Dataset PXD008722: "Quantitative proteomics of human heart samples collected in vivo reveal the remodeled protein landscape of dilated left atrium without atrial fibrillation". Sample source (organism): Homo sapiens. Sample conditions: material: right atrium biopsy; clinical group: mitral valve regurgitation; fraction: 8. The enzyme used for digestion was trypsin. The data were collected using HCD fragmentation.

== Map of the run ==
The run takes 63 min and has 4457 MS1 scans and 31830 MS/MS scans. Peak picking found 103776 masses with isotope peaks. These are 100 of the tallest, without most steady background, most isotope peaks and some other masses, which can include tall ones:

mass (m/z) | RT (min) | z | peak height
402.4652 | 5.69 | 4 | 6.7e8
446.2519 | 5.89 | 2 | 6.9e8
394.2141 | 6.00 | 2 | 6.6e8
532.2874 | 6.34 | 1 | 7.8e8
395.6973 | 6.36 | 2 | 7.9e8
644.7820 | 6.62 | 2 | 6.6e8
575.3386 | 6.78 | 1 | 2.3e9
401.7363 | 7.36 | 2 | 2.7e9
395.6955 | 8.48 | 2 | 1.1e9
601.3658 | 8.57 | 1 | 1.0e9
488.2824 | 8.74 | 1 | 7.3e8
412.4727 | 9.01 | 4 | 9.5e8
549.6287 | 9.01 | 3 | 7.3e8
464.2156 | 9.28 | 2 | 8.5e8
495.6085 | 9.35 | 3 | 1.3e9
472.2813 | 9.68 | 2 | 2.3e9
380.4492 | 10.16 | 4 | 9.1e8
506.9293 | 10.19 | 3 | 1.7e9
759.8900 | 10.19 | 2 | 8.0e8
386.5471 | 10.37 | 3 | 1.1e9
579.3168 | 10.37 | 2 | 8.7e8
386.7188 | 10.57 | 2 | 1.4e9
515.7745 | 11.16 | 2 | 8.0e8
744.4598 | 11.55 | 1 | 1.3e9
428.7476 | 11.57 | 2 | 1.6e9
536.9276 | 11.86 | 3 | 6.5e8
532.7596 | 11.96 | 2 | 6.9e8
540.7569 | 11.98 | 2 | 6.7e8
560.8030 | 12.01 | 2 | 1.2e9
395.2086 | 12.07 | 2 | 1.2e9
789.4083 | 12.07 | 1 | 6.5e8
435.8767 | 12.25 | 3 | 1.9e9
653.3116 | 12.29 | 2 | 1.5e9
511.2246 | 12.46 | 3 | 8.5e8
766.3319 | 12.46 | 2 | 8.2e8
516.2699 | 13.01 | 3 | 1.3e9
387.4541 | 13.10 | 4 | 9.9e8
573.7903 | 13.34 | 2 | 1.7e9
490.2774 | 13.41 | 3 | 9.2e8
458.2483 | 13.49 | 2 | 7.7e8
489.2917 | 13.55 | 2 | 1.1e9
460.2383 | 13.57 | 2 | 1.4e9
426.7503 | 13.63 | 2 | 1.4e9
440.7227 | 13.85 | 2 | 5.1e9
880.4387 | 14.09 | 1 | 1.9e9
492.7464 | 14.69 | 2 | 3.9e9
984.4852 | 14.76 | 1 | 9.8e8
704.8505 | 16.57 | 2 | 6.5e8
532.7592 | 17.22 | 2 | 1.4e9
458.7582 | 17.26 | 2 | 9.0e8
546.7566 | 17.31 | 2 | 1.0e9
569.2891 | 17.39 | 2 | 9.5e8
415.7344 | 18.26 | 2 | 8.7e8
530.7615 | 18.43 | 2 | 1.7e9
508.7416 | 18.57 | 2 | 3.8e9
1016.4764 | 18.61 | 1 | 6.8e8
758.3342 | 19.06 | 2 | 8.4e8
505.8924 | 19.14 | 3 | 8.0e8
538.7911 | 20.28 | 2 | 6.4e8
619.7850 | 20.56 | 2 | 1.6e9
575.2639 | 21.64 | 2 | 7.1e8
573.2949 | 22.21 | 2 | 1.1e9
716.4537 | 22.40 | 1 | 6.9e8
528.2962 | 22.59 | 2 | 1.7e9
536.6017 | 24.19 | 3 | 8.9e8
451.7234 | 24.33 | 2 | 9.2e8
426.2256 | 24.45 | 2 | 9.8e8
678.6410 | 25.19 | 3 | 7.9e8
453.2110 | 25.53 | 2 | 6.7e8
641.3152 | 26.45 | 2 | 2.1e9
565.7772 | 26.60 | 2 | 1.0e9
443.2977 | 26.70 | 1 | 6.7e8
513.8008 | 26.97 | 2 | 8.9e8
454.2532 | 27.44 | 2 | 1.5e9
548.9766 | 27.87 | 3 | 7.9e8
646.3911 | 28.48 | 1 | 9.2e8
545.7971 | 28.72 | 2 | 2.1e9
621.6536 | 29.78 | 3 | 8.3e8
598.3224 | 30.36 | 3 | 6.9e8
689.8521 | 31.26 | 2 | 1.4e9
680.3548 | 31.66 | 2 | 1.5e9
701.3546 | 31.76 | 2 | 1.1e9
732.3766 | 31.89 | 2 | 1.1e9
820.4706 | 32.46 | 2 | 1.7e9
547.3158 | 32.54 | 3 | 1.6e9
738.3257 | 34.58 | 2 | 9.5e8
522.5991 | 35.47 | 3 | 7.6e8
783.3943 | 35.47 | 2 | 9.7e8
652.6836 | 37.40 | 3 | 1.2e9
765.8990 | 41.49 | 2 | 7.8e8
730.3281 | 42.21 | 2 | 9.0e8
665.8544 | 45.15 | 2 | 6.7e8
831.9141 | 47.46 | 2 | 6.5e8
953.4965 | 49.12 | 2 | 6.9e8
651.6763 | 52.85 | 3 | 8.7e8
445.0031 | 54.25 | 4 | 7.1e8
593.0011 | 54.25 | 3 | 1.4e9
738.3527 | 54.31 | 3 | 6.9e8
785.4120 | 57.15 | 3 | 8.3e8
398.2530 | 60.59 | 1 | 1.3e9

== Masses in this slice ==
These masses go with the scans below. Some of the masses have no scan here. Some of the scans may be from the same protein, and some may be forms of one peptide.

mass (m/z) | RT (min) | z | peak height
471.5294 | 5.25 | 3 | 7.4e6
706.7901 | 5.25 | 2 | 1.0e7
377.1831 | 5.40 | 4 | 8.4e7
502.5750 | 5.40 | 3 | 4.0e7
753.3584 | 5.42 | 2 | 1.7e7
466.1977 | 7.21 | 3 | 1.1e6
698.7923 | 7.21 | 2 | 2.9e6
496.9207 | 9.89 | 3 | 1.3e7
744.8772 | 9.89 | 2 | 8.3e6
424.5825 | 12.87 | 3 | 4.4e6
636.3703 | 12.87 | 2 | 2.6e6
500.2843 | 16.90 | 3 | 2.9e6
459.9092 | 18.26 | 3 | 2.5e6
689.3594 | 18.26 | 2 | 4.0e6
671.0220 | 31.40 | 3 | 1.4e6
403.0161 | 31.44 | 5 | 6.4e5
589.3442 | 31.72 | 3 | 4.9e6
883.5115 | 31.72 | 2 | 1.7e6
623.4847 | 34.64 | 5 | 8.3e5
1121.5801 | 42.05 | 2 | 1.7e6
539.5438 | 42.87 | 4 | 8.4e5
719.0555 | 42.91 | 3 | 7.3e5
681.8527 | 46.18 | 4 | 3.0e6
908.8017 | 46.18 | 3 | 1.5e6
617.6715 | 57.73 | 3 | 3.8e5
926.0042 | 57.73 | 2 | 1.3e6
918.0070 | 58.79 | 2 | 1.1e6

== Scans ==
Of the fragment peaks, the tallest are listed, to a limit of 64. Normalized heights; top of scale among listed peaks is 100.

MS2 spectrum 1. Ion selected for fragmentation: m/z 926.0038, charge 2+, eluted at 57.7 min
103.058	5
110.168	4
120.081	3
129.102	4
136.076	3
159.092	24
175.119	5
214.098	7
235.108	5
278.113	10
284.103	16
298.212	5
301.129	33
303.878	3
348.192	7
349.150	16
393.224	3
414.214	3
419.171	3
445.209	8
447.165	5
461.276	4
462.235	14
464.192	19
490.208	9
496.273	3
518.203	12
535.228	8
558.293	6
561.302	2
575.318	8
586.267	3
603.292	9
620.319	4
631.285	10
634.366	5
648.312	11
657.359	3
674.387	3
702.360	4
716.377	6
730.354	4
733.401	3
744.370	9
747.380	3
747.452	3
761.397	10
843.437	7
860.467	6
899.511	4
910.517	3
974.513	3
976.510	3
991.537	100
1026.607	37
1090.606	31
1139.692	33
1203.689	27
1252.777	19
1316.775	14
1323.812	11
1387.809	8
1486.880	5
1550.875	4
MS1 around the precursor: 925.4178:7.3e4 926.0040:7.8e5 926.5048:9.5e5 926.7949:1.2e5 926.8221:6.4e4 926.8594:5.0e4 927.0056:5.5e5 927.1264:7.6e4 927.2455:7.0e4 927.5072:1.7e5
Sequence: WNYALLVPM(+15.99)LGLAAFR 99%
Protein: Coiled-coil domain-containing protein 127 (CCDC127, Q96BQ5)
Marked peaks: 120.08 -> immonium F; 136.08 -> immonium Y; 159.09 -> immonium W; 175.12 -> y(1); 235.11 -> internal YA; 278.11 -> internal NY; 284.10 -> b(2)-NH3; 298.21 -> internal ALL; 301.13 -> b(2); 348.19 -> internal YAL; 349.15 -> internal NYA; 393.22 -> y(3); 447.17 -> b(3)-NH3; 461.28 -> internal YALL; 462.24 -> internal NYAL; 464.19 -> b(3); 496.27 -> y(9)++; 518.20 -> b(4)-NH3; 535.23 -> b(4); 620.32 -> a(5); 631.29 -> b(5)-NH3; 634.37 -> y(6); 648.31 -> b(5); 733.40 -> a(6); 744.37 -> b(6)-NH3; 747.45 -> y(7); 761.40 -> b(6); 843.44 -> b(7)-NH3; 860.47 -> b(7); 974.51 -> y(9)-NH3; 991.54 -> y(9); 1026.61 -> y(10)-CH4SO; 1090.61 -> y(10); 1139.69 -> y(11)-CH4SO; 1203.69 -> y(11); 1252.78 -> y(12)-CH4SO; 1316.78 -> y(12); 1323.81 -> y(13)-CH4SO; 1387.81 -> y(13); 1486.88 -> y(14)-CH4SO; 1550.88 -> y(14)

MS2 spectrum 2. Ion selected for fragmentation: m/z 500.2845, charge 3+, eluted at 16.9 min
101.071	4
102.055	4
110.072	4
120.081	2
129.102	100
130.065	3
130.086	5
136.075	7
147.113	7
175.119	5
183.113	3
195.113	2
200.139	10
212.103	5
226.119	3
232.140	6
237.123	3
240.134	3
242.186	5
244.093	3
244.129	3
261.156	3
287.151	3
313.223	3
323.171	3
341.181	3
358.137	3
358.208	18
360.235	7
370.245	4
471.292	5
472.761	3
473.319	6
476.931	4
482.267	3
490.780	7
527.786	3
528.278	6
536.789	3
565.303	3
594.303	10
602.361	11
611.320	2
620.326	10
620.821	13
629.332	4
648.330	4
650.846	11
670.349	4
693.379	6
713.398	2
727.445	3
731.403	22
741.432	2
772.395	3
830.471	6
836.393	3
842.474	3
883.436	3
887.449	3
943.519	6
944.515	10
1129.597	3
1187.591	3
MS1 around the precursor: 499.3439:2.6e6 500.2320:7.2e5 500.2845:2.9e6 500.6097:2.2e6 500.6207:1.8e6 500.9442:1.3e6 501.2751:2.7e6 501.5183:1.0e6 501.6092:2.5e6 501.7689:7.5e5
Sequence: LKQWTDKQLPNK 99%
Protein: Dynamin-like GTPase OPA1, mitochondrial (OPA1, O60313)
Marked peaks: 101.07 -> immonium Q; 129.10 -> y(1)-H2O; 130.09 -> y(1)-NH3; 147.11 -> y(1); 242.19 -> b(2); 244.13 -> y(2)-NH3; 261.16 -> y(2); 341.18 -> y(3)-NH3; 358.21 -> y(3); 370.25 -> b(3); 471.29 -> y(4); 565.30 -> y(9)++; 620.33 -> y(10)-H2O++; 620.82 -> y(10)-NH3++; 629.33 -> y(10)++; 693.38 -> y(11)++; 727.45 -> y(6); 772.40 -> b(6); 842.47 -> y(7); 943.52 -> y(8); 1129.60 -> y(9)

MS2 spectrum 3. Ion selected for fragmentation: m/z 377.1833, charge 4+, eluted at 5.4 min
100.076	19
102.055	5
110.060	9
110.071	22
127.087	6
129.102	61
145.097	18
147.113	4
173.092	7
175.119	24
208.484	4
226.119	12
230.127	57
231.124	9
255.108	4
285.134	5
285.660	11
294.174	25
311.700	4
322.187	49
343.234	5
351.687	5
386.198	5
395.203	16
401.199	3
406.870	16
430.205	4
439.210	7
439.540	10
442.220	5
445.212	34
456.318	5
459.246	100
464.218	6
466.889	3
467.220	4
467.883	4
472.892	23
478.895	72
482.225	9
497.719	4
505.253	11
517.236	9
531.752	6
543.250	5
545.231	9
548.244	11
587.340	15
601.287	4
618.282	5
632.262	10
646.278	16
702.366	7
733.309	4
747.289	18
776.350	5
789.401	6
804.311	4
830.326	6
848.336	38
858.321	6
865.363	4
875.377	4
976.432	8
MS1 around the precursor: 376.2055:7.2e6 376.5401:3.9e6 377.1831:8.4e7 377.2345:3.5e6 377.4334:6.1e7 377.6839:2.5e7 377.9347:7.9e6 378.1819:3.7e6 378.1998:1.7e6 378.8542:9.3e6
Sequence: ATDRGSESDKHFR 99%
Protein: Dynamin-like GTPase OPA1, mitochondrial (OPA1, O60313)
Marked peaks: 102.06 -> immonium E; 110.07 -> immonium H; 145.10 -> a(2); 173.09 -> b(2); 175.12 -> y(1); 230.13 -> y(3)++; 285.13 -> internal HF; 285.66 -> y(4)-NH3++; 294.17 -> y(4)++; 322.19 -> y(2); 351.69 -> y(5)++; 386.20 -> y(6)-H2O++; 395.20 -> y(6)++; 406.87 -> y(10)+++; 430.21 -> internal TDRG; 442.22 -> y(3)-NH3; 445.21 -> y(11)+++; 459.25 -> y(3); 478.90 -> y(12)+++; 531.75 -> y(9)++; 587.34 -> y(4); 601.29 -> y(10)-NH3++; 702.37 -> y(5); 789.40 -> y(6)

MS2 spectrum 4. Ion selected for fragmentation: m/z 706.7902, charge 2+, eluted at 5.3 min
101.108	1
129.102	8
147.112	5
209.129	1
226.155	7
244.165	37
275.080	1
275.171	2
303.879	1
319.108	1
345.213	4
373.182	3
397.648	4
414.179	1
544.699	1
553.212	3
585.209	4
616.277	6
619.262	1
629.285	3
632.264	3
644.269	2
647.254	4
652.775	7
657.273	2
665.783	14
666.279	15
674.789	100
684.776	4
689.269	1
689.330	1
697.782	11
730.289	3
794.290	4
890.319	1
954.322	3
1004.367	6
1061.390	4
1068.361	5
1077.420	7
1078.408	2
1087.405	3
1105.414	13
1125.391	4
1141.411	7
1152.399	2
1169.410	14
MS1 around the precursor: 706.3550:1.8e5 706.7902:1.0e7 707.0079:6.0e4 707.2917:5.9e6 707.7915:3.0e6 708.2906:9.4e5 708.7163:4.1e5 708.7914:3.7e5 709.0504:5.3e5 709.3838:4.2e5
Sequence: RSEC(+57.02)NM(+15.99)C(+57.02)NTPK 99%
Protein: Zinc finger Ran-binding domain-containing protein 2 (ZRANB2, O95218)
Marked peaks: 101.11 -> immonium K; 129.10 -> y(1)-H2O; 147.11 -> y(1); 226.16 -> y(2)-H2O; 244.17 -> y(2); 345.21 -> y(3); 373.18 -> b(3); 397.65 -> b(6)++; 585.21 -> b(9)++; 619.26 -> a(5); 647.25 -> b(5); 674.79 -> p-CH4SO++; 697.78 -> p-H2O++; 730.29 -> b(6)-CH4SO; 794.29 -> b(6); 890.32 -> b(7)-CH4SO; 954.32 -> b(7); 1004.37 -> b(8)-CH4SO; 1068.36 -> b(8); 1105.41 -> b(9)-CH4SO; 1141.41 -> a(9); 1169.41 -> b(9)

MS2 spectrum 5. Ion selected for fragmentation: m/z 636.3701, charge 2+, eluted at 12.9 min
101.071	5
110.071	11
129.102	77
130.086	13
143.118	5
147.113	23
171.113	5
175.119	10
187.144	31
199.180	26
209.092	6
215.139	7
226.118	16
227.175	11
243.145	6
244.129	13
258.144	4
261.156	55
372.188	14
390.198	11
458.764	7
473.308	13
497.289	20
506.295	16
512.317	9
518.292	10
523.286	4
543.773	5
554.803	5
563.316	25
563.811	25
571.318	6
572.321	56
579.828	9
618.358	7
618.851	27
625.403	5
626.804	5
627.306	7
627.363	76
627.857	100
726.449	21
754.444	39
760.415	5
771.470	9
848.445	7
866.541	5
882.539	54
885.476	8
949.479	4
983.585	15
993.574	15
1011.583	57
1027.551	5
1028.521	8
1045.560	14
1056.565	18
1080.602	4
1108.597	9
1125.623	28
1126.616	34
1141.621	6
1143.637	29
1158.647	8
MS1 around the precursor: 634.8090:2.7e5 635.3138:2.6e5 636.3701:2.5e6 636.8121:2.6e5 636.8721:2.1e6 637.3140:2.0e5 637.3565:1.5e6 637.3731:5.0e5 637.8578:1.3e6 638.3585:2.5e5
Sequence: ILERLEKENK 99%
Protein: Dynamin-like GTPase OPA1, mitochondrial (OPA1, O60313)
Marked peaks: 129.10 -> y(1)-H2O; 130.09 -> y(1)-NH3; 147.11 -> y(1); 199.18 -> a(2); 227.18 -> b(2); 243.15 -> y(2)-H2O; 244.13 -> y(2)-NH3; 258.14 -> internal EK; 261.16 -> y(2); 372.19 -> y(3)-H2O; 390.20 -> y(3); 458.76 -> y(7)++; 497.29 -> b(8)-H2O++; 506.30 -> b(8)++; 512.32 -> b(4); 518.29 -> y(4); 523.29 -> y(8)++; 554.80 -> b(9)-NH3++; 563.32 -> b(9)++; 571.32 -> y(9)-NH3++; 579.83 -> y(9)++; 625.40 -> b(5); 627.36 -> p-H2O++; 627.86 -> p-NH3++; 726.45 -> a(6); 754.44 -> b(6); 760.42 -> y(6); 882.54 -> b(7); 983.59 -> a(8); 993.57 -> b(8)-H2O; 1011.58 -> b(8); 1027.55 -> y(8)-H2O; 1045.56 -> y(8); 1108.60 -> b(9)-NH3; 1125.62 -> b(9); 1141.62 -> y(9)-NH3; 1158.65 -> y(9)

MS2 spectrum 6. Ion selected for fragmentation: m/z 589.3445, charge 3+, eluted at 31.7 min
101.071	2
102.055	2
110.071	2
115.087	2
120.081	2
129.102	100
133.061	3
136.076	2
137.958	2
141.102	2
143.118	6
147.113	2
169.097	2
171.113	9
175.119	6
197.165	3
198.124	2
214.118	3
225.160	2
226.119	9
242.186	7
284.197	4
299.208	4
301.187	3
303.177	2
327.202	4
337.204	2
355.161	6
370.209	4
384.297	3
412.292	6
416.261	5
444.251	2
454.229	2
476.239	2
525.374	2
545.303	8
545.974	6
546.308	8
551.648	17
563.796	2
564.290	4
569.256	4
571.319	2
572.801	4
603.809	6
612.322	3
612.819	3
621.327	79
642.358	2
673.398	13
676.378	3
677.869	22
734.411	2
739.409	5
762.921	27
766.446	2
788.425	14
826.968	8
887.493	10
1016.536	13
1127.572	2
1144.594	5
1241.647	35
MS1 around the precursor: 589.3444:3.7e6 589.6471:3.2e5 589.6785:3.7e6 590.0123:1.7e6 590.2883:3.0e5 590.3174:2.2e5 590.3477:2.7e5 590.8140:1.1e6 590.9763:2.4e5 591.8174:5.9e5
Sequence: IKGILPQEVDKEIQR 99%
Protein: ABC-type organic anion transporter ABCA8 (ABCA8, O94911)
Marked peaks: 101.07 -> immonium Q; 102.06 -> immonium E; 141.10 -> b(3)-H2O++; 143.12 -> internal GI-CO; 171.11 -> internal GI; 175.12 -> y(1); 198.12 -> internal PQ-CO; 225.16 -> b(2)-NH3; 226.12 -> internal PQ; 242.19 -> b(2); 284.20 -> internal GIL; 299.21 -> b(3); 303.18 -> y(2); 337.20 -> y(5)++; 355.16 -> internal PQE; 384.30 -> a(4); 412.29 -> b(4); 416.26 -> y(3); 444.25 -> y(7)++; 454.23 -> internal PQEV; 525.37 -> b(5); 545.30 -> y(4); 551.65 -> y(14)+++; 563.80 -> y(9)-H2O++; 564.29 -> y(9)-NH3++; 569.26 -> internal PQEVD; 572.80 -> y(9)++; 612.32 -> y(10)-H2O++; 612.82 -> y(10)-NH3++; 621.33 -> y(10)++; 673.40 -> y(5); 677.87 -> y(11)++; 734.41 -> y(12)++; 762.92 -> y(13)++; 788.43 -> y(6); 826.97 -> y(14)++; 887.49 -> y(7); 1016.54 -> y(8); 1127.57 -> y(9)-NH3; 1144.59 -> y(9); 1241.65 -> y(10)

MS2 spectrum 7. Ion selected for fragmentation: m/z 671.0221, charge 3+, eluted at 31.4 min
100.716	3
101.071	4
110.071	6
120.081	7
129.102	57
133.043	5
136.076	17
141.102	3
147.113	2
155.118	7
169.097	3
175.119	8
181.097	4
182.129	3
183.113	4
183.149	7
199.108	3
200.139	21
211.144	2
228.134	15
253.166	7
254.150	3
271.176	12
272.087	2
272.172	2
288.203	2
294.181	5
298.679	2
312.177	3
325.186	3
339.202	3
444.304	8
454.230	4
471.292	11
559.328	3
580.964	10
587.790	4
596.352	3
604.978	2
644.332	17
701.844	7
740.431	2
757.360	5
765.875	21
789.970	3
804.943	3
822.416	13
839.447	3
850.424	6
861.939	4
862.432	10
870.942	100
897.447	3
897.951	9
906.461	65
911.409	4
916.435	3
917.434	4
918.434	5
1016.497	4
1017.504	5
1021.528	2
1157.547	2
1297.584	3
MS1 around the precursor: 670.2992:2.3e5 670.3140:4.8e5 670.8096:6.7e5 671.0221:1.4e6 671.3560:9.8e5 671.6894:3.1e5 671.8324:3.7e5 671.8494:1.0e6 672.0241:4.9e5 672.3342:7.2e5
Sequence: AKAPIQDIWYHEDRIR 99%
Protein: Small ribosomal subunit protein mS23 (MRPS23, Q9Y3D9)
Marked peaks: 101.07 -> immonium Q; 110.07 -> immonium H; 136.08 -> immonium Y; 141.10 -> internal AP-CO; 169.10 -> internal AP; 175.12 -> y(1); 182.13 -> b(2)-H2O; 183.11 -> b(2)-NH3; 183.15 -> internal PI-CO; 200.14 -> b(2); 211.14 -> internal PI; 253.17 -> b(3)-H2O; 254.15 -> b(3)-NH3; 271.18 -> b(3); 288.20 -> y(2); 339.20 -> internal PIQ; 444.30 -> y(3); 454.23 -> internal PIQD; 559.33 -> y(4); 580.96 -> y(13)+++; 587.79 -> y(8)++; 644.33 -> y(9)++; 701.84 -> y(10)++; 757.36 -> y(11)-NH3++; 765.88 -> y(11)++; 822.42 -> y(12)++; 861.94 -> y(13)-H2O++; 862.43 -> b(14)++; 870.94 -> y(13)++; 897.45 -> y(14)-H2O++; 897.95 -> y(14)-NH3++; 906.46 -> y(14)++; 1157.55 -> y(8)-NH3

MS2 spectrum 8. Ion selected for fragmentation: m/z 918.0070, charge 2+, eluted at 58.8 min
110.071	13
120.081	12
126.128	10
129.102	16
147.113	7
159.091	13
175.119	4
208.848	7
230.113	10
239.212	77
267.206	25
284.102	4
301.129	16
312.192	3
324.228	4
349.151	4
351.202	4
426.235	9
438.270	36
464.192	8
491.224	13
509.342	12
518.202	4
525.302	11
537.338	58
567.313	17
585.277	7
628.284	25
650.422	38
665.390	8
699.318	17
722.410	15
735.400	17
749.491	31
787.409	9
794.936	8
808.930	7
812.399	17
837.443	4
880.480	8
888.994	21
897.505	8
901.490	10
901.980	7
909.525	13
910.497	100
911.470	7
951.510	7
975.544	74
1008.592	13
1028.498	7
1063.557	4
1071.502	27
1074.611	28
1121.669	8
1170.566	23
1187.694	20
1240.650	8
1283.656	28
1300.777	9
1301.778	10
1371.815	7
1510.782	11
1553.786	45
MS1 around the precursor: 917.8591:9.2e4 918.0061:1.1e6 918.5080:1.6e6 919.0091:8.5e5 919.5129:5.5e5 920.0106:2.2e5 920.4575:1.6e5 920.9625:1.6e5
Relative to scan 1, this peptide measures about 15.99 Da lighter. Recurring here: scan 1's b(2), b(3) and y(1). Shifted by that mass: scan 1's y(9) to 975.54, y(10) to 1074.61, y(11) to 1187.69, y(12) to 1300.78, y(13) to 1371.82.
Sequence: WNYALLVPMLGLAAFR 90%
Protein: Coiled-coil domain-containing protein 127 (CCDC127, Q96BQ5)
Marked peaks: 120.08 -> immonium F; 159.09 -> immonium W; 175.12 -> y(1); 284.10 -> b(2)-NH3; 301.13 -> b(2); 464.19 -> b(3); 518.20 -> b(4)-NH3; 975.54 -> y(9); 1074.61 -> y(10); 1187.69 -> y(11); 1240.65 -> b(11)-H2O; 1300.78 -> y(12); 1301.78 -> y(12) 13C; 1371.82 -> y(13)

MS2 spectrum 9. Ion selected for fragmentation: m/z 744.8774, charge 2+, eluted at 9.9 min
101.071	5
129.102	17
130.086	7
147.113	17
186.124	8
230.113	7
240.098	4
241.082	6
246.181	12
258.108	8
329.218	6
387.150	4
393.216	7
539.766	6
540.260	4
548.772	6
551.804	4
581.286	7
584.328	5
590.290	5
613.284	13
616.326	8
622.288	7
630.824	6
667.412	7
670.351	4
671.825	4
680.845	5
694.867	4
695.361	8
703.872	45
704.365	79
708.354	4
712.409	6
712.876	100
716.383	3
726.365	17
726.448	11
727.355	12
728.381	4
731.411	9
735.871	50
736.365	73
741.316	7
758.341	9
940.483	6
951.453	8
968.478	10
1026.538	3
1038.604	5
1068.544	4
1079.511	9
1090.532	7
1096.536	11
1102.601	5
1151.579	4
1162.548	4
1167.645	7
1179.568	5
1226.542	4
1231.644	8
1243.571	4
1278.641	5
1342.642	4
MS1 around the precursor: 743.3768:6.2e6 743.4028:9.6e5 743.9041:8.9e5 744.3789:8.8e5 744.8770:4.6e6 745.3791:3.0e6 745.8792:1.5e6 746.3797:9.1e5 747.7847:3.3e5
Sequence: QEESQRPIQM(+15.99)VK 99%
Protein: EH domain-containing protein 3 (EHD3, Q9NZN3)
Marked peaks: 101.07 -> a(1); 129.10 -> y(1)-H2O; 130.09 -> y(1)-NH3; 147.11 -> y(1); 230.11 -> a(2); 240.10 -> b(2)-H2O; 241.08 -> b(2)-NH3; 246.18 -> y(2); 258.11 -> b(2); 329.22 -> y(3)-CH4SO; 387.15 -> b(3); 393.22 -> y(3); 539.77 -> b(9)-H2O++; 540.26 -> b(9)-NH3++; 548.77 -> b(9)++; 551.80 -> y(9)++; 584.33 -> y(10)-CH4SO++; 613.28 -> b(10)-H2O++; 616.33 -> y(10)++; 622.29 -> b(10)++; 667.41 -> y(6)-CH4SO; 671.83 -> b(11)++; 680.85 -> y(11)++; 712.88 -> p-CH4SO++; 731.41 -> y(6); 735.87 -> p-H2O++; 736.37 -> p-NH3++; 741.32 -> b(6)-NH3; 758.34 -> b(6); 940.48 -> a(8); 951.45 -> b(8)-NH3; 968.48 -> b(8); 1038.60 -> y(9)-CH4SO; 1068.54 -> a(9); 1079.51 -> b(9)-NH3; 1096.54 -> b(9); 1102.60 -> y(9); 1167.65 -> y(10)-CH4SO; 1179.57 -> b(10)-CH4SO; 1226.54 -> b(10)-NH3; 1231.64 -> y(10); 1243.57 -> b(10); 1278.64 -> b(11)-CH4SO; 1342.64 -> b(11)

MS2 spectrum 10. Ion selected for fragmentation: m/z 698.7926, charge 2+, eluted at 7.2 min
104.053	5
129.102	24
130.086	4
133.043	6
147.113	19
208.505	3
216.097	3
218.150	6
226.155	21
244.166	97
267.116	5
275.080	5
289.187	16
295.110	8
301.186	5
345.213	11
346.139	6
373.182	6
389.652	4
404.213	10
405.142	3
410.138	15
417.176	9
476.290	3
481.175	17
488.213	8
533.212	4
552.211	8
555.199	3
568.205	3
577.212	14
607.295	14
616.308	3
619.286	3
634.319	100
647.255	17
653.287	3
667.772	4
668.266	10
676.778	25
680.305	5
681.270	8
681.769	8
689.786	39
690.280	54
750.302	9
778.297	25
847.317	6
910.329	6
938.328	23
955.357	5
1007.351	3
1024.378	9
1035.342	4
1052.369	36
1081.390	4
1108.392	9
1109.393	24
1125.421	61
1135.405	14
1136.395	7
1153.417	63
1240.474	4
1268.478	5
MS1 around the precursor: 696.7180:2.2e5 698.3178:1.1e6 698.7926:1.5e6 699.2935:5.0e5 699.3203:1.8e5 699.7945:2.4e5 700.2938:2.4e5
Compared with scan 4, the neutral mass is about 16.00 Da lighter. The peaks in common include that scan's b(3), b(5), y(1), y(2) and y(3). Moved by the same mass, divided by the ion's charge: that scan's b(6) to 778.30, b(6)++ to 389.65, b(7) to 938.33, b(8) to 1052.37, b(9) to 1153.42.
Sequence: RSEC(+57.02)NMC(+57.02)NTPK 99%
Protein: Zinc finger Ran-binding domain-containing protein 2 (ZRANB2, O95218)
Marked peaks: 104.05 -> immonium M; 129.10 -> y(1)-H2O; 130.09 -> y(1)-NH3; 133.04 -> immonium C(cam); 147.11 -> y(1); 216.10 -> internal NT; 226.16 -> y(2)-H2O; 244.17 -> y(2); 275.08 -> internal C(+57.02)N; 345.21 -> y(3); 373.18 -> b(3); 389.65 -> b(6)++; 533.21 -> b(4); 568.21 -> b(9)-H2O++; 577.21 -> b(9)++; 619.29 -> y(5); 647.26 -> b(5); 689.79 -> p-H2O++; 690.28 -> p-NH3++; 750.30 -> a(6); 778.30 -> b(6); 910.33 -> a(7); 938.33 -> b(7); 1024.38 -> a(8); 1035.34 -> b(8)-NH3; 1052.37 -> b(8); 1125.42 -> a(9); 1135.41 -> b(9)-H2O; 1136.40 -> b(9)-NH3; 1153.42 -> b(9); 1240.47 -> y(10)

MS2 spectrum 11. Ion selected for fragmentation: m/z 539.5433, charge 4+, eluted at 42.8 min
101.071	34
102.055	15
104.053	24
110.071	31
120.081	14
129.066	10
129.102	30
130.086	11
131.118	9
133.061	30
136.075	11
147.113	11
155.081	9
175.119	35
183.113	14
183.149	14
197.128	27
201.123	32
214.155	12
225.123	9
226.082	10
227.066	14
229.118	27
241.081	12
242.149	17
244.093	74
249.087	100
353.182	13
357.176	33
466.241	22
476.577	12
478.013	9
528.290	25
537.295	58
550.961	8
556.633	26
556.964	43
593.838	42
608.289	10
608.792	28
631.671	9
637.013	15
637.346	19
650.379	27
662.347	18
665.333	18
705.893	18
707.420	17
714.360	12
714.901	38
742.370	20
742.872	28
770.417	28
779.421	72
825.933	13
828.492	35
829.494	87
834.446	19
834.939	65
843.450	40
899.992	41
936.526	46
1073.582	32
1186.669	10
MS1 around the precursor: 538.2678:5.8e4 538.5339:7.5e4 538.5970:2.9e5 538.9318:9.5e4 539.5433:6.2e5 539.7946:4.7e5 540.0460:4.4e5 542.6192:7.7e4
Sequence: IDQLQEELLHTQLKYQR 99%
Protein: Dynamin-like GTPase OPA1, mitochondrial (OPA1, O60313)
Marked peaks: 101.07 -> immonium Q; 102.06 -> immonium E; 110.07 -> immonium H; 136.08 -> immonium Y; 175.12 -> y(1); 201.12 -> a(2); 214.16 -> internal QL-CO; 229.12 -> b(2); 242.15 -> internal QL; 244.09 -> internal DQ; 357.18 -> b(3); 466.24 -> y(3); 528.29 -> y(8)-H2O++; 537.30 -> y(8)++; 593.84 -> y(9)++; 650.38 -> y(10)++; 705.89 -> y(11)-H2O++; 707.42 -> y(5); 714.90 -> y(11)++; 770.42 -> y(12)-H2O++; 779.42 -> y(12)++; 834.45 -> y(13)-H2O++; 834.94 -> y(13)-NH3++; 843.45 -> y(13)++; 899.99 -> y(14)++; 936.53 -> y(7); 1073.58 -> y(8); 1186.67 -> y(9)

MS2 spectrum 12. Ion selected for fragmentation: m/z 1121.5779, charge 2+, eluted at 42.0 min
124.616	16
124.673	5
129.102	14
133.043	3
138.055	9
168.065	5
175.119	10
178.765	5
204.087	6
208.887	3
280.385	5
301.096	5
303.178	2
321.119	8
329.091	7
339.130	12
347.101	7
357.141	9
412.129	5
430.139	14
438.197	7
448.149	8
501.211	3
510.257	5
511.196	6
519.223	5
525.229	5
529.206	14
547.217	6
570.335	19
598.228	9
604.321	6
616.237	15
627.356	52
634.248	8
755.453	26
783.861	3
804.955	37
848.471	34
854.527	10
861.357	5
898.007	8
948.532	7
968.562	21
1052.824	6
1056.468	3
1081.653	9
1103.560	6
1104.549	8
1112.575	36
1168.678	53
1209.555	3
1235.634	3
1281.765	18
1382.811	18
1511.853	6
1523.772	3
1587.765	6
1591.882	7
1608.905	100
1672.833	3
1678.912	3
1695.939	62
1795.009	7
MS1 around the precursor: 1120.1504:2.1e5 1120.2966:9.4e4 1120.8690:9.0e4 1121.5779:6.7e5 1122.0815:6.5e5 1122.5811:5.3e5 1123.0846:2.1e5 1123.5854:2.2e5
Sequence: EGC(+57.02)TVSPETISLNVKGPGLQR 99%
Protein: Dynamin-like GTPase OPA1, mitochondrial (OPA1, O60313)
Marked peaks: 133.04 -> immonium C(cam); 175.12 -> y(1); 303.18 -> y(2); 329.09 -> b(3)-H2O; 347.10 -> b(3); 430.14 -> b(4)-H2O; 448.15 -> b(4); 519.22 -> a(5); 529.21 -> b(5)-H2O; 547.22 -> b(5); 570.34 -> y(5); 616.24 -> b(6)-H2O; 627.36 -> y(6); 634.25 -> b(6); 755.45 -> y(7); 804.96 -> y(15)++; 848.47 -> y(16)++; 854.53 -> y(8); 898.01 -> y(17)++; 948.53 -> y(18)++; 968.56 -> y(9); 1056.47 -> b(10)-H2O; 1081.65 -> y(10); 1112.58 -> p-H2O++; 1168.68 -> y(11); 1281.77 -> y(12); 1382.81 -> y(13); 1511.85 -> y(14); 1591.88 -> y(15)-NH3; 1608.91 -> y(15); 1672.83 -> b(16); 1678.91 -> y(16)-NH3; 1695.94 -> y(16); 1795.01 -> y(17)

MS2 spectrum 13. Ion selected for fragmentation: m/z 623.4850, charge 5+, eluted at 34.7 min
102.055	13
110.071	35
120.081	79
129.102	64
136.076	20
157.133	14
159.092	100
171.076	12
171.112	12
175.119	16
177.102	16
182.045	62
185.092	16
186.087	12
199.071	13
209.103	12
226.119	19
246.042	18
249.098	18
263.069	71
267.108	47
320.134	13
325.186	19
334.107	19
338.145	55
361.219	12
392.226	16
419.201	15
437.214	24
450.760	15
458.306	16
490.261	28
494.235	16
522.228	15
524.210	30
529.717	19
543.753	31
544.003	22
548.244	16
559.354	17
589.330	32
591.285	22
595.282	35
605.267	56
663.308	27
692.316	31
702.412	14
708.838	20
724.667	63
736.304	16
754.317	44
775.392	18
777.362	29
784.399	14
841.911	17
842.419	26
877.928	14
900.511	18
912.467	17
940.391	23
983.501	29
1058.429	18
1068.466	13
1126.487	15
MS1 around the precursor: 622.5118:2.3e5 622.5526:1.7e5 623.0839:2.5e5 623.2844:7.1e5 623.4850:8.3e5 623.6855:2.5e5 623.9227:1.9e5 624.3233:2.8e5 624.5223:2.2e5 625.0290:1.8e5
Sequence: KYC(+57.02)SGTGWPSFSEAHGTSGSDESHTGILR as its M+2 isotope 90%
Protein: Methionine-R-sulfoxide reductase B2, mitochondrial (MSRB2, Q9Y3D2)
Marked peaks: 102.06 -> immonium E; 110.07 -> immonium H; 120.08 -> immonium F; 136.08 -> immonium Y; 159.09 -> immonium W; 175.12 -> y(1); 320.13 -> internal EAH-H2O; 338.15 -> internal EAH; 392.23 -> y(7)++; 458.31 -> y(4); 559.35 -> y(5); 663.31 -> y(19)+++; 692.32 -> y(20)+++; 708.84 -> y(14)++; 724.67 -> y(21)+++; 736.30 -> b(7)-H2O; 754.32 -> b(7); 777.36 -> y(15)++; 940.39 -> b(8)

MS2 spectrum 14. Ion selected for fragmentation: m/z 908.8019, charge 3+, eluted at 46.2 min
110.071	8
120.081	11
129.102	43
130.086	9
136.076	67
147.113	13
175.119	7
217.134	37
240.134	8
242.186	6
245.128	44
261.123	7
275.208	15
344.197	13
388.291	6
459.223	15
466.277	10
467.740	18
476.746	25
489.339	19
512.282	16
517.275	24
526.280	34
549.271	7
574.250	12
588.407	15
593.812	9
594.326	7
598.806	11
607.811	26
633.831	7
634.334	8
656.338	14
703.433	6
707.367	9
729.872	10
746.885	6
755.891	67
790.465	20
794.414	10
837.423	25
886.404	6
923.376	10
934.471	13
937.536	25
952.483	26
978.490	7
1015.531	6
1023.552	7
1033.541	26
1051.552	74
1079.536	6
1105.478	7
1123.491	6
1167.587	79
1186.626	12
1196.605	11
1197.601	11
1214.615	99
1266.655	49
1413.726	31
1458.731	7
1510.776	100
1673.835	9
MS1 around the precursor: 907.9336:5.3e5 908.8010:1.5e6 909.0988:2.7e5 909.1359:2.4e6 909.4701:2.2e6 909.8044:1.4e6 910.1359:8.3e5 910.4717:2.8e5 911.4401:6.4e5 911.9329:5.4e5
Sequence: SKLHQAEGTVYPFVDDFSDVTIKK 99%
Protein: Isoform 6 of Titin (TTN, Q8WZ42-6)
Marked peaks: 110.07 -> immonium H; 120.08 -> immonium F; 129.10 -> y(1)-H2O; 130.09 -> y(1)-NH3; 136.08 -> immonium Y; 147.11 -> y(1); 217.13 -> internal PF-CO; 242.19 -> internal KL; 245.13 -> internal PF; 261.12 -> internal YP; 275.21 -> y(2); 344.20 -> internal PFV; 388.29 -> y(3); 459.22 -> internal PFVD; 466.28 -> b(4); 467.74 -> b(9)-H2O++; 476.75 -> b(9)++; 489.34 -> y(4); 517.28 -> b(10)-H2O++; 526.28 -> b(10)++; 574.25 -> internal PFVDD; 588.41 -> y(5); 598.81 -> b(11)-H2O++; 607.81 -> b(11)++; 633.83 -> y(11)++; 634.33 -> y(11)++ 13C; 656.34 -> b(12)++; 703.43 -> y(6); 707.37 -> y(12)++; 729.87 -> b(13)++; 746.89 -> y(13)-H2O++; 755.89 -> y(13)++; 790.47 -> y(7); 794.41 -> b(7); 837.42 -> y(14)++; 934.47 -> b(9)-H2O; 937.54 -> y(8); 952.48 -> b(9); 1023.55 -> a(10); 1033.54 -> b(10)-H2O; 1051.55 -> b(10); 1167.59 -> y(10); 1186.63 -> a(11); 1196.61 -> b(11)-H2O; 1197.60 -> b(11)-H2O 13C; 1214.62 -> b(11); 1266.66 -> y(11); 1413.73 -> y(12); 1458.73 -> b(13); 1510.78 -> y(13); 1673.84 -> y(14)

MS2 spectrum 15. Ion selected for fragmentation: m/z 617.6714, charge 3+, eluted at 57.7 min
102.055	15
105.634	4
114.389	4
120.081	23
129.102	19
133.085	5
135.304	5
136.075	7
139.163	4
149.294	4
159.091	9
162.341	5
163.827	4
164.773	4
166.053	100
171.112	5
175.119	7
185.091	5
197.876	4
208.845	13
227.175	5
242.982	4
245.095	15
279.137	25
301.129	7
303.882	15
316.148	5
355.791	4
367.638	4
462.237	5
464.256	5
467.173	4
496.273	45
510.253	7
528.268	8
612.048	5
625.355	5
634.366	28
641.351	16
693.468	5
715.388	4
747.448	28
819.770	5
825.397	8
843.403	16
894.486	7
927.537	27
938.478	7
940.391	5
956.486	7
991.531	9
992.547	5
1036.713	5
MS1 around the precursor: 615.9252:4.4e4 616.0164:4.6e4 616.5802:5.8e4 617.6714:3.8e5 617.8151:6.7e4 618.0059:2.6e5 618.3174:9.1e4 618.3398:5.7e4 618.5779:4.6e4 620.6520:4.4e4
Same neutral mass as scan 1, in a different charge state and at about the same time. Shared peaks include scan 1's b(2), y(1), y(6), y(7), y(9) and y(9)++.
Sequence: WNYALLVPM(+15.99)LGLAAFR 90%
Protein: Coiled-coil domain-containing protein 127 (CCDC127, Q96BQ5)
Marked peaks: 120.08 -> immonium F; 136.08 -> immonium Y; 159.09 -> immonium W; 175.12 -> y(1); 301.13 -> b(2); 462.24 -> internal NYAL; 464.26 -> y(4); 496.27 -> y(9)++; 634.37 -> y(6); 747.45 -> y(7); 894.49 -> y(8); 927.54 -> y(9)-CH4SO; 991.53 -> y(9)

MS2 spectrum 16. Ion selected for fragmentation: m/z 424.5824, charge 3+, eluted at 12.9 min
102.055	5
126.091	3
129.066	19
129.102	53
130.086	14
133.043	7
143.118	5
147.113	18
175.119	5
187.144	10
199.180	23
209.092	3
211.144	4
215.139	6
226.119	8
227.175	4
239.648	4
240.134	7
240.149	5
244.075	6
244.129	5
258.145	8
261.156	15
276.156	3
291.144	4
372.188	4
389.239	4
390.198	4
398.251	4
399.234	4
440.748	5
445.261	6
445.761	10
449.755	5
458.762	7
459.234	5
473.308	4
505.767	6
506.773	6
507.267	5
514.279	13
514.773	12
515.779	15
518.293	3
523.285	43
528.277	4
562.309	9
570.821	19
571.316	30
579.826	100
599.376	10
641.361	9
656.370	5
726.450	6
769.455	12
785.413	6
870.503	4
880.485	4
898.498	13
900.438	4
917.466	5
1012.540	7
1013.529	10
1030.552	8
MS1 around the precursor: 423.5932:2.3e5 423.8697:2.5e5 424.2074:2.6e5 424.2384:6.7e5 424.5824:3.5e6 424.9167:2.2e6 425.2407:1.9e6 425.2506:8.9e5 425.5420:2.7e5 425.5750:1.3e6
The same neutral mass as scan 5, at another charge and at about the same time. The peaks in common include scan 5's b(2), y(1), y(2), y(3), y(4), y(7)++, y(8)++ and y(9)++.
Sequence: ILERLEKENK 99%
Protein: Dynamin-like GTPase OPA1, mitochondrial (OPA1, O60313)
Marked peaks: 102.06 -> immonium E; 129.10 -> y(1)-H2O; 130.09 -> y(1)-NH3; 147.11 -> y(1); 199.18 -> a(2); 227.18 -> b(2); 240.13 -> internal EK-H2O; 244.13 -> y(2)-NH3; 258.15 -> internal EK; 261.16 -> y(2); 372.19 -> y(3)-H2O; 390.20 -> y(3); 399.23 -> internal LER; 449.76 -> y(7)-H2O++; 458.76 -> y(7)++; 514.28 -> y(8)-H2O++; 514.77 -> y(8)-NH3++; 518.29 -> y(4); 523.29 -> y(8)++; 528.28 -> internal ERLE; 570.82 -> y(9)-H2O++; 571.32 -> y(9)-NH3++; 579.83 -> y(9)++

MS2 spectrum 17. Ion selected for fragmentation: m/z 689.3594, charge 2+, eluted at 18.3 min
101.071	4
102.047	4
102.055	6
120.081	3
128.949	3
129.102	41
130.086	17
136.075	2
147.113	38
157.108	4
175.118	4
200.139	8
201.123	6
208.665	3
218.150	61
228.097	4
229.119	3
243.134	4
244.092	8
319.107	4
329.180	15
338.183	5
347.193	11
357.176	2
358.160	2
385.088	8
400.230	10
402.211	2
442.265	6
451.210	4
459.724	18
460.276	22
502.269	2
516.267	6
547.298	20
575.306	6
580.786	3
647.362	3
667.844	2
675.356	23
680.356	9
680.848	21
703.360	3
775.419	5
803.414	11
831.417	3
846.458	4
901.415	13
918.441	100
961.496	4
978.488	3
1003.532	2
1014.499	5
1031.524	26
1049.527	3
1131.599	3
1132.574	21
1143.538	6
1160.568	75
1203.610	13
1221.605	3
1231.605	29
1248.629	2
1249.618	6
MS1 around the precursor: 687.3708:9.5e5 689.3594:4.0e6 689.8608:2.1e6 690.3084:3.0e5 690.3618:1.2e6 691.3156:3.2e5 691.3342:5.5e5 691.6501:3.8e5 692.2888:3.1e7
Sequence: RTAAFQQDLEAK 99%
Protein: Coiled-coil domain-containing protein 127 (CCDC127, Q96BQ5)
Marked peaks: 101.07 -> immonium Q; 102.06 -> immonium E; 120.08 -> immonium F; 129.10 -> y(1)-H2O; 130.09 -> y(1)-NH3; 147.11 -> y(1); 200.14 -> y(2)-H2O; 201.12 -> y(2)-NH3; 218.15 -> y(2); 229.12 -> internal DL; 243.13 -> internal LE; 244.09 -> internal QD; 329.18 -> y(3)-H2O; 338.18 -> b(6)++; 347.19 -> y(3); 357.18 -> internal QDL; 358.16 -> internal DLE; 400.23 -> b(4); 402.21 -> b(7)++; 442.27 -> y(4)-H2O; 451.21 -> b(8)-NH3++; 459.72 -> b(8)++; 460.28 -> y(4); 516.27 -> b(9)++; 547.30 -> b(5); 575.31 -> y(5); 580.79 -> b(10)++; 647.36 -> a(6); 675.36 -> b(6); 680.36 -> p-H2O++; 680.85 -> p-NH3++; 703.36 -> y(6); 775.42 -> a(7); 803.41 -> b(7); 831.42 -> y(7); 901.42 -> b(8)-NH3; 918.44 -> b(8); 978.49 -> y(8); 1003.53 -> a(9); 1014.50 -> b(9)-NH3; 1031.52 -> b(9); 1049.53 -> y(9); 1132.57 -> a(10); 1143.54 -> b(10)-NH3; 1160.57 -> b(10); 1203.61 -> a(11); 1221.61 -> y(11); 1231.61 -> b(11)

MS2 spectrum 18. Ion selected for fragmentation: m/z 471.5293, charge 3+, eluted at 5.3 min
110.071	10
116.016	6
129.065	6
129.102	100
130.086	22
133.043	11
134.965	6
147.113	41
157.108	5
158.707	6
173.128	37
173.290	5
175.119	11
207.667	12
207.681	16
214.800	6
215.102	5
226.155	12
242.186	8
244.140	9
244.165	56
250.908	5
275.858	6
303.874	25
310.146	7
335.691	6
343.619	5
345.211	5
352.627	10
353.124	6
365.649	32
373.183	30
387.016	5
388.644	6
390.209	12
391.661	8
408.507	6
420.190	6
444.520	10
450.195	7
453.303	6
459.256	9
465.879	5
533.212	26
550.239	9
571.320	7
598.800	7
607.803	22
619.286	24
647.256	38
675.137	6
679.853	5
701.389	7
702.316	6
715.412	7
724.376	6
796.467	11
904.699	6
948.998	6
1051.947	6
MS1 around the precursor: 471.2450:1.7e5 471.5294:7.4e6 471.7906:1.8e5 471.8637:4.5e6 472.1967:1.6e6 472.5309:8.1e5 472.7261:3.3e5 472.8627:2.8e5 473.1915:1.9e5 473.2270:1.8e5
The same neutral mass as scan 4, in a different charge state and at about the same time. The peaks in common include scan 4's b(3), b(5), y(1), y(2) and y(3).
Sequence: RSEC(+57.02)NM(+15.99)C(+57.02)NTPK 99%
Protein: Zinc finger Ran-binding domain-containing protein 2 (ZRANB2, O95218)
Marked peaks: 129.10 -> y(1)-H2O; 130.09 -> y(1)-NH3; 133.04 -> immonium C(cam); 147.11 -> y(1); 226.16 -> y(2)-H2O; 244.14 -> b(2); 244.17 -> y(2); 310.15 -> y(5)++; 345.21 -> y(3); 373.18 -> b(3); 388.64 -> b(6)-H2O++; 450.20 -> p-CH4SO+++; 459.26 -> y(4); 533.21 -> b(4); 619.29 -> y(5); 647.26 -> b(5)

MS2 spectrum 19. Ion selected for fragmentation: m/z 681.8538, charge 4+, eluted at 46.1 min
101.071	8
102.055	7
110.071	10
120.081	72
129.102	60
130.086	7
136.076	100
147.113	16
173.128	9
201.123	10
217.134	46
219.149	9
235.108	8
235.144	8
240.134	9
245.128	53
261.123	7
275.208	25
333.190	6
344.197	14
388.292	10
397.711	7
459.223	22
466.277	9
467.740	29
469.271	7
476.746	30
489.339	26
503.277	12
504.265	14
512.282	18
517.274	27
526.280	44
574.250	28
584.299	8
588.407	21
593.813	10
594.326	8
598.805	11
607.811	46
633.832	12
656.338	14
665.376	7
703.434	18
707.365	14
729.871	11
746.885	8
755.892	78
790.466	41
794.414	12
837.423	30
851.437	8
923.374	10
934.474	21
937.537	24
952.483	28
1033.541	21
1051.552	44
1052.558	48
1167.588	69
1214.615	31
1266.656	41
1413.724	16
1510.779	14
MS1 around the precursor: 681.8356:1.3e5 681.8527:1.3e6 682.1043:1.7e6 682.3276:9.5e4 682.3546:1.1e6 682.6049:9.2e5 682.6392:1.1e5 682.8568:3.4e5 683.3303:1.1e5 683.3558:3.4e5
Same neutral mass as scan 14, at another charge and at about the same time. Shared peaks include scan 14's y(10), y(11), y(11)++, y(12), y(12)++, y(13), y(13)++ and y(14)++.
Sequence: SKLHQAEGTVYPFVDDFSDVTIKK 99%
Protein: Isoform 6 of Titin (TTN, Q8WZ42-6)
Marked peaks: 101.07 -> immonium Q; 102.06 -> immonium E; 110.07 -> immonium H; 120.08 -> immonium F; 129.10 -> y(1)-H2O; 130.09 -> y(1)-NH3; 136.08 -> immonium Y; 147.11 -> y(1); 173.13 -> internal TV-CO; 201.12 -> internal TV; 217.13 -> internal PF-CO; 235.11 -> internal FS; 245.13 -> internal PF; 261.12 -> internal YP; 275.21 -> y(2); 333.19 -> b(6)++; 344.20 -> internal PFV; 388.29 -> y(3); 397.71 -> b(7)++; 459.22 -> internal PFVD; 466.28 -> b(4); 467.74 -> b(9)-H2O++; 469.27 -> y(8)++; 476.75 -> b(9)++; 489.34 -> y(4); 504.27 -> y(13)+++; 517.27 -> b(10)-H2O++; 526.28 -> b(10)++; 574.25 -> internal PFVDD; 584.30 -> y(10)++; 588.41 -> y(5); 598.81 -> b(11)-H2O++; 607.81 -> b(11)++; 633.83 -> y(11)++; 656.34 -> b(12)++; 665.38 -> b(6); 703.43 -> y(6); 707.37 -> y(12)++; 729.87 -> b(13)++; 746.89 -> y(13)-H2O++; 755.89 -> y(13)++; 790.47 -> y(7); 794.41 -> b(7); 837.42 -> y(14)++; 851.44 -> b(8); 934.47 -> b(9)-H2O; 937.54 -> y(8); 952.48 -> b(9); 1033.54 -> b(10)-H2O; 1051.55 -> b(10); 1052.56 -> y(9); 1167.59 -> y(10); 1214.62 -> b(11); 1266.66 -> y(11); 1413.72 -> y(12); 1510.78 -> y(13)

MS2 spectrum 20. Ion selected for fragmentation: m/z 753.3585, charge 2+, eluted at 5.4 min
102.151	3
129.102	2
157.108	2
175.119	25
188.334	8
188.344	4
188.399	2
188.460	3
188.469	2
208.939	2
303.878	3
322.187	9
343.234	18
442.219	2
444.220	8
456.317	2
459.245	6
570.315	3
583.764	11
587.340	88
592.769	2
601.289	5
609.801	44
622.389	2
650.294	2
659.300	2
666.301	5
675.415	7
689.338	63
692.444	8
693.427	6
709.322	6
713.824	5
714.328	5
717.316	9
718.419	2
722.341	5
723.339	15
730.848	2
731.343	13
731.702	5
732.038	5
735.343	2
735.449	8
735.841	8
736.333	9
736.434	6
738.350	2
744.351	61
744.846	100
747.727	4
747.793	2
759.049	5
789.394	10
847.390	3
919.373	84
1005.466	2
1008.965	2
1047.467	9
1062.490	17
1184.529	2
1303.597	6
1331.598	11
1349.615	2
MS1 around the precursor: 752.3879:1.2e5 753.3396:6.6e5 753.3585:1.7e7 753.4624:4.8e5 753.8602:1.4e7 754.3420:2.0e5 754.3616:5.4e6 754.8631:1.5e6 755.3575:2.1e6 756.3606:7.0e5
Same neutral mass as scan 3, at another charge and at about the same time. The peaks in common include that scan's y(1), y(2), y(3), y(4) and y(6).
Sequence: ATDRGSESDKHFR 99%
Protein: Dynamin-like GTPase OPA1, mitochondrial (OPA1, O60313)
Marked peaks: 157.11 -> y(1)-H2O; 175.12 -> y(1); 322.19 -> y(2); 442.22 -> y(3)-NH3; 444.22 -> b(4); 459.25 -> y(3); 570.32 -> y(4)-NH3; 583.76 -> b(11)-H2O++; 587.34 -> y(4); 592.77 -> b(11)++; 601.29 -> y(10)-NH3++; 609.80 -> y(10)++; 666.30 -> b(12)++; 709.32 -> y(12)-NH3++; 717.32 -> b(7); 744.35 -> p-H2O++; 744.85 -> p-NH3++; 789.39 -> y(6); 919.37 -> b(9); 1005.47 -> y(8); 1047.47 -> b(10); 1062.49 -> y(9); 1184.53 -> b(11); 1303.60 -> a(12); 1331.60 -> b(12)

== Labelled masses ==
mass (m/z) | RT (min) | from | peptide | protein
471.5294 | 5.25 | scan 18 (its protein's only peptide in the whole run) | RSEC(+57.02)NM(+15.99)C(+57.02)NTPK | ZRANB2 (rests on one peptide)
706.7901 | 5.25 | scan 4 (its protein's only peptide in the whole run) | RSEC(+57.02)NM(+15.99)C(+57.02)NTPK | ZRANB2 (rests on one peptide)
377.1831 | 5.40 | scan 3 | ATDRGSESDKHFR | OPA1
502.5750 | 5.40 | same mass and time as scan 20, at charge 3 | ATDRGSESDKHFR | OPA1
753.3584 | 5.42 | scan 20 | ATDRGSESDKHFR | OPA1
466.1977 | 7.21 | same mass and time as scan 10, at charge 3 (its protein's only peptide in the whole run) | RSEC(+57.02)NMC(+57.02)NTPK | ZRANB2 (rests on one peptide)
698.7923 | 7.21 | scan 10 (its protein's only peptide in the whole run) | RSEC(+57.02)NMC(+57.02)NTPK | ZRANB2 (rests on one peptide)
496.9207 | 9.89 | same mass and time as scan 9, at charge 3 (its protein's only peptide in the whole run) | QEESQRPIQM(+15.99)VK | EHD3 (rests on one peptide)
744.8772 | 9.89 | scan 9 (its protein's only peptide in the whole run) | QEESQRPIQM(+15.99)VK | EHD3 (rests on one peptide)
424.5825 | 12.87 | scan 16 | ILERLEKENK | OPA1
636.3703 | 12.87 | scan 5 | ILERLEKENK | OPA1
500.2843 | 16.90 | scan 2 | LKQWTDKQLPNK | OPA1
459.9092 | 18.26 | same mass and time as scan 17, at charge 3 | RTAAFQQDLEAK | CCDC127
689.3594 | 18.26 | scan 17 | RTAAFQQDLEAK | CCDC127
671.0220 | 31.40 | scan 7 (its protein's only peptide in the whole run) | AKAPIQDIWYHEDRIR | MRPS23 (rests on one peptide)
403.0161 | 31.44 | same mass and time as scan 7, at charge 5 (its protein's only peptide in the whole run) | AKAPIQDIWYHEDRIR | MRPS23 (rests on one peptide)
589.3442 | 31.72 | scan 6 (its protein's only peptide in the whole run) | IKGILPQEVDKEIQR | ABCA8 (rests on one peptide)
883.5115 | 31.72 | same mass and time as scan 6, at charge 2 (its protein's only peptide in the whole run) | IKGILPQEVDKEIQR | ABCA8 (rests on one peptide)
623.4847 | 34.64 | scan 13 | KYC(+57.02)SGTGWPSFSEAHGTSGSDESHTGILR as its M+2 isotope | MSRB2
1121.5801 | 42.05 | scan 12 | EGC(+57.02)TVSPETISLNVKGPGLQR | OPA1
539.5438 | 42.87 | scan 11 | IDQLQEELLHTQLKYQR | OPA1
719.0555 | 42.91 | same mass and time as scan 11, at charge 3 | IDQLQEELLHTQLKYQR | OPA1
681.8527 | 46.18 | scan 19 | SKLHQAEGTVYPFVDDFSDVTIKK | TTN
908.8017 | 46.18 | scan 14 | SKLHQAEGTVYPFVDDFSDVTIKK | TTN
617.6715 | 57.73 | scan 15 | WNYALLVPM(+15.99)LGLAAFR | CCDC127
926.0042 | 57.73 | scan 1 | WNYALLVPM(+15.99)LGLAAFR | CCDC127
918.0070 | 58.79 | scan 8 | WNYALLVPMLGLAAFR | CCDC127

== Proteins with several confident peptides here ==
- Scans 1, 8, 15 and 17: 2 peptides of Coiled-coil domain-containing protein 127 (CCDC127, Q96BQ5). These scans cover residues 26-41 and 62-73 of its 260 residues.
- Scans 2, 3, 5, 11, 12, 16 and 20: 5 peptides of Dynamin-like GTPase OPA1, mitochondrial (OPA1, O60313). These scans cover residues 195-207, 215-241, 373-393 and 657-668 of its 960 residues.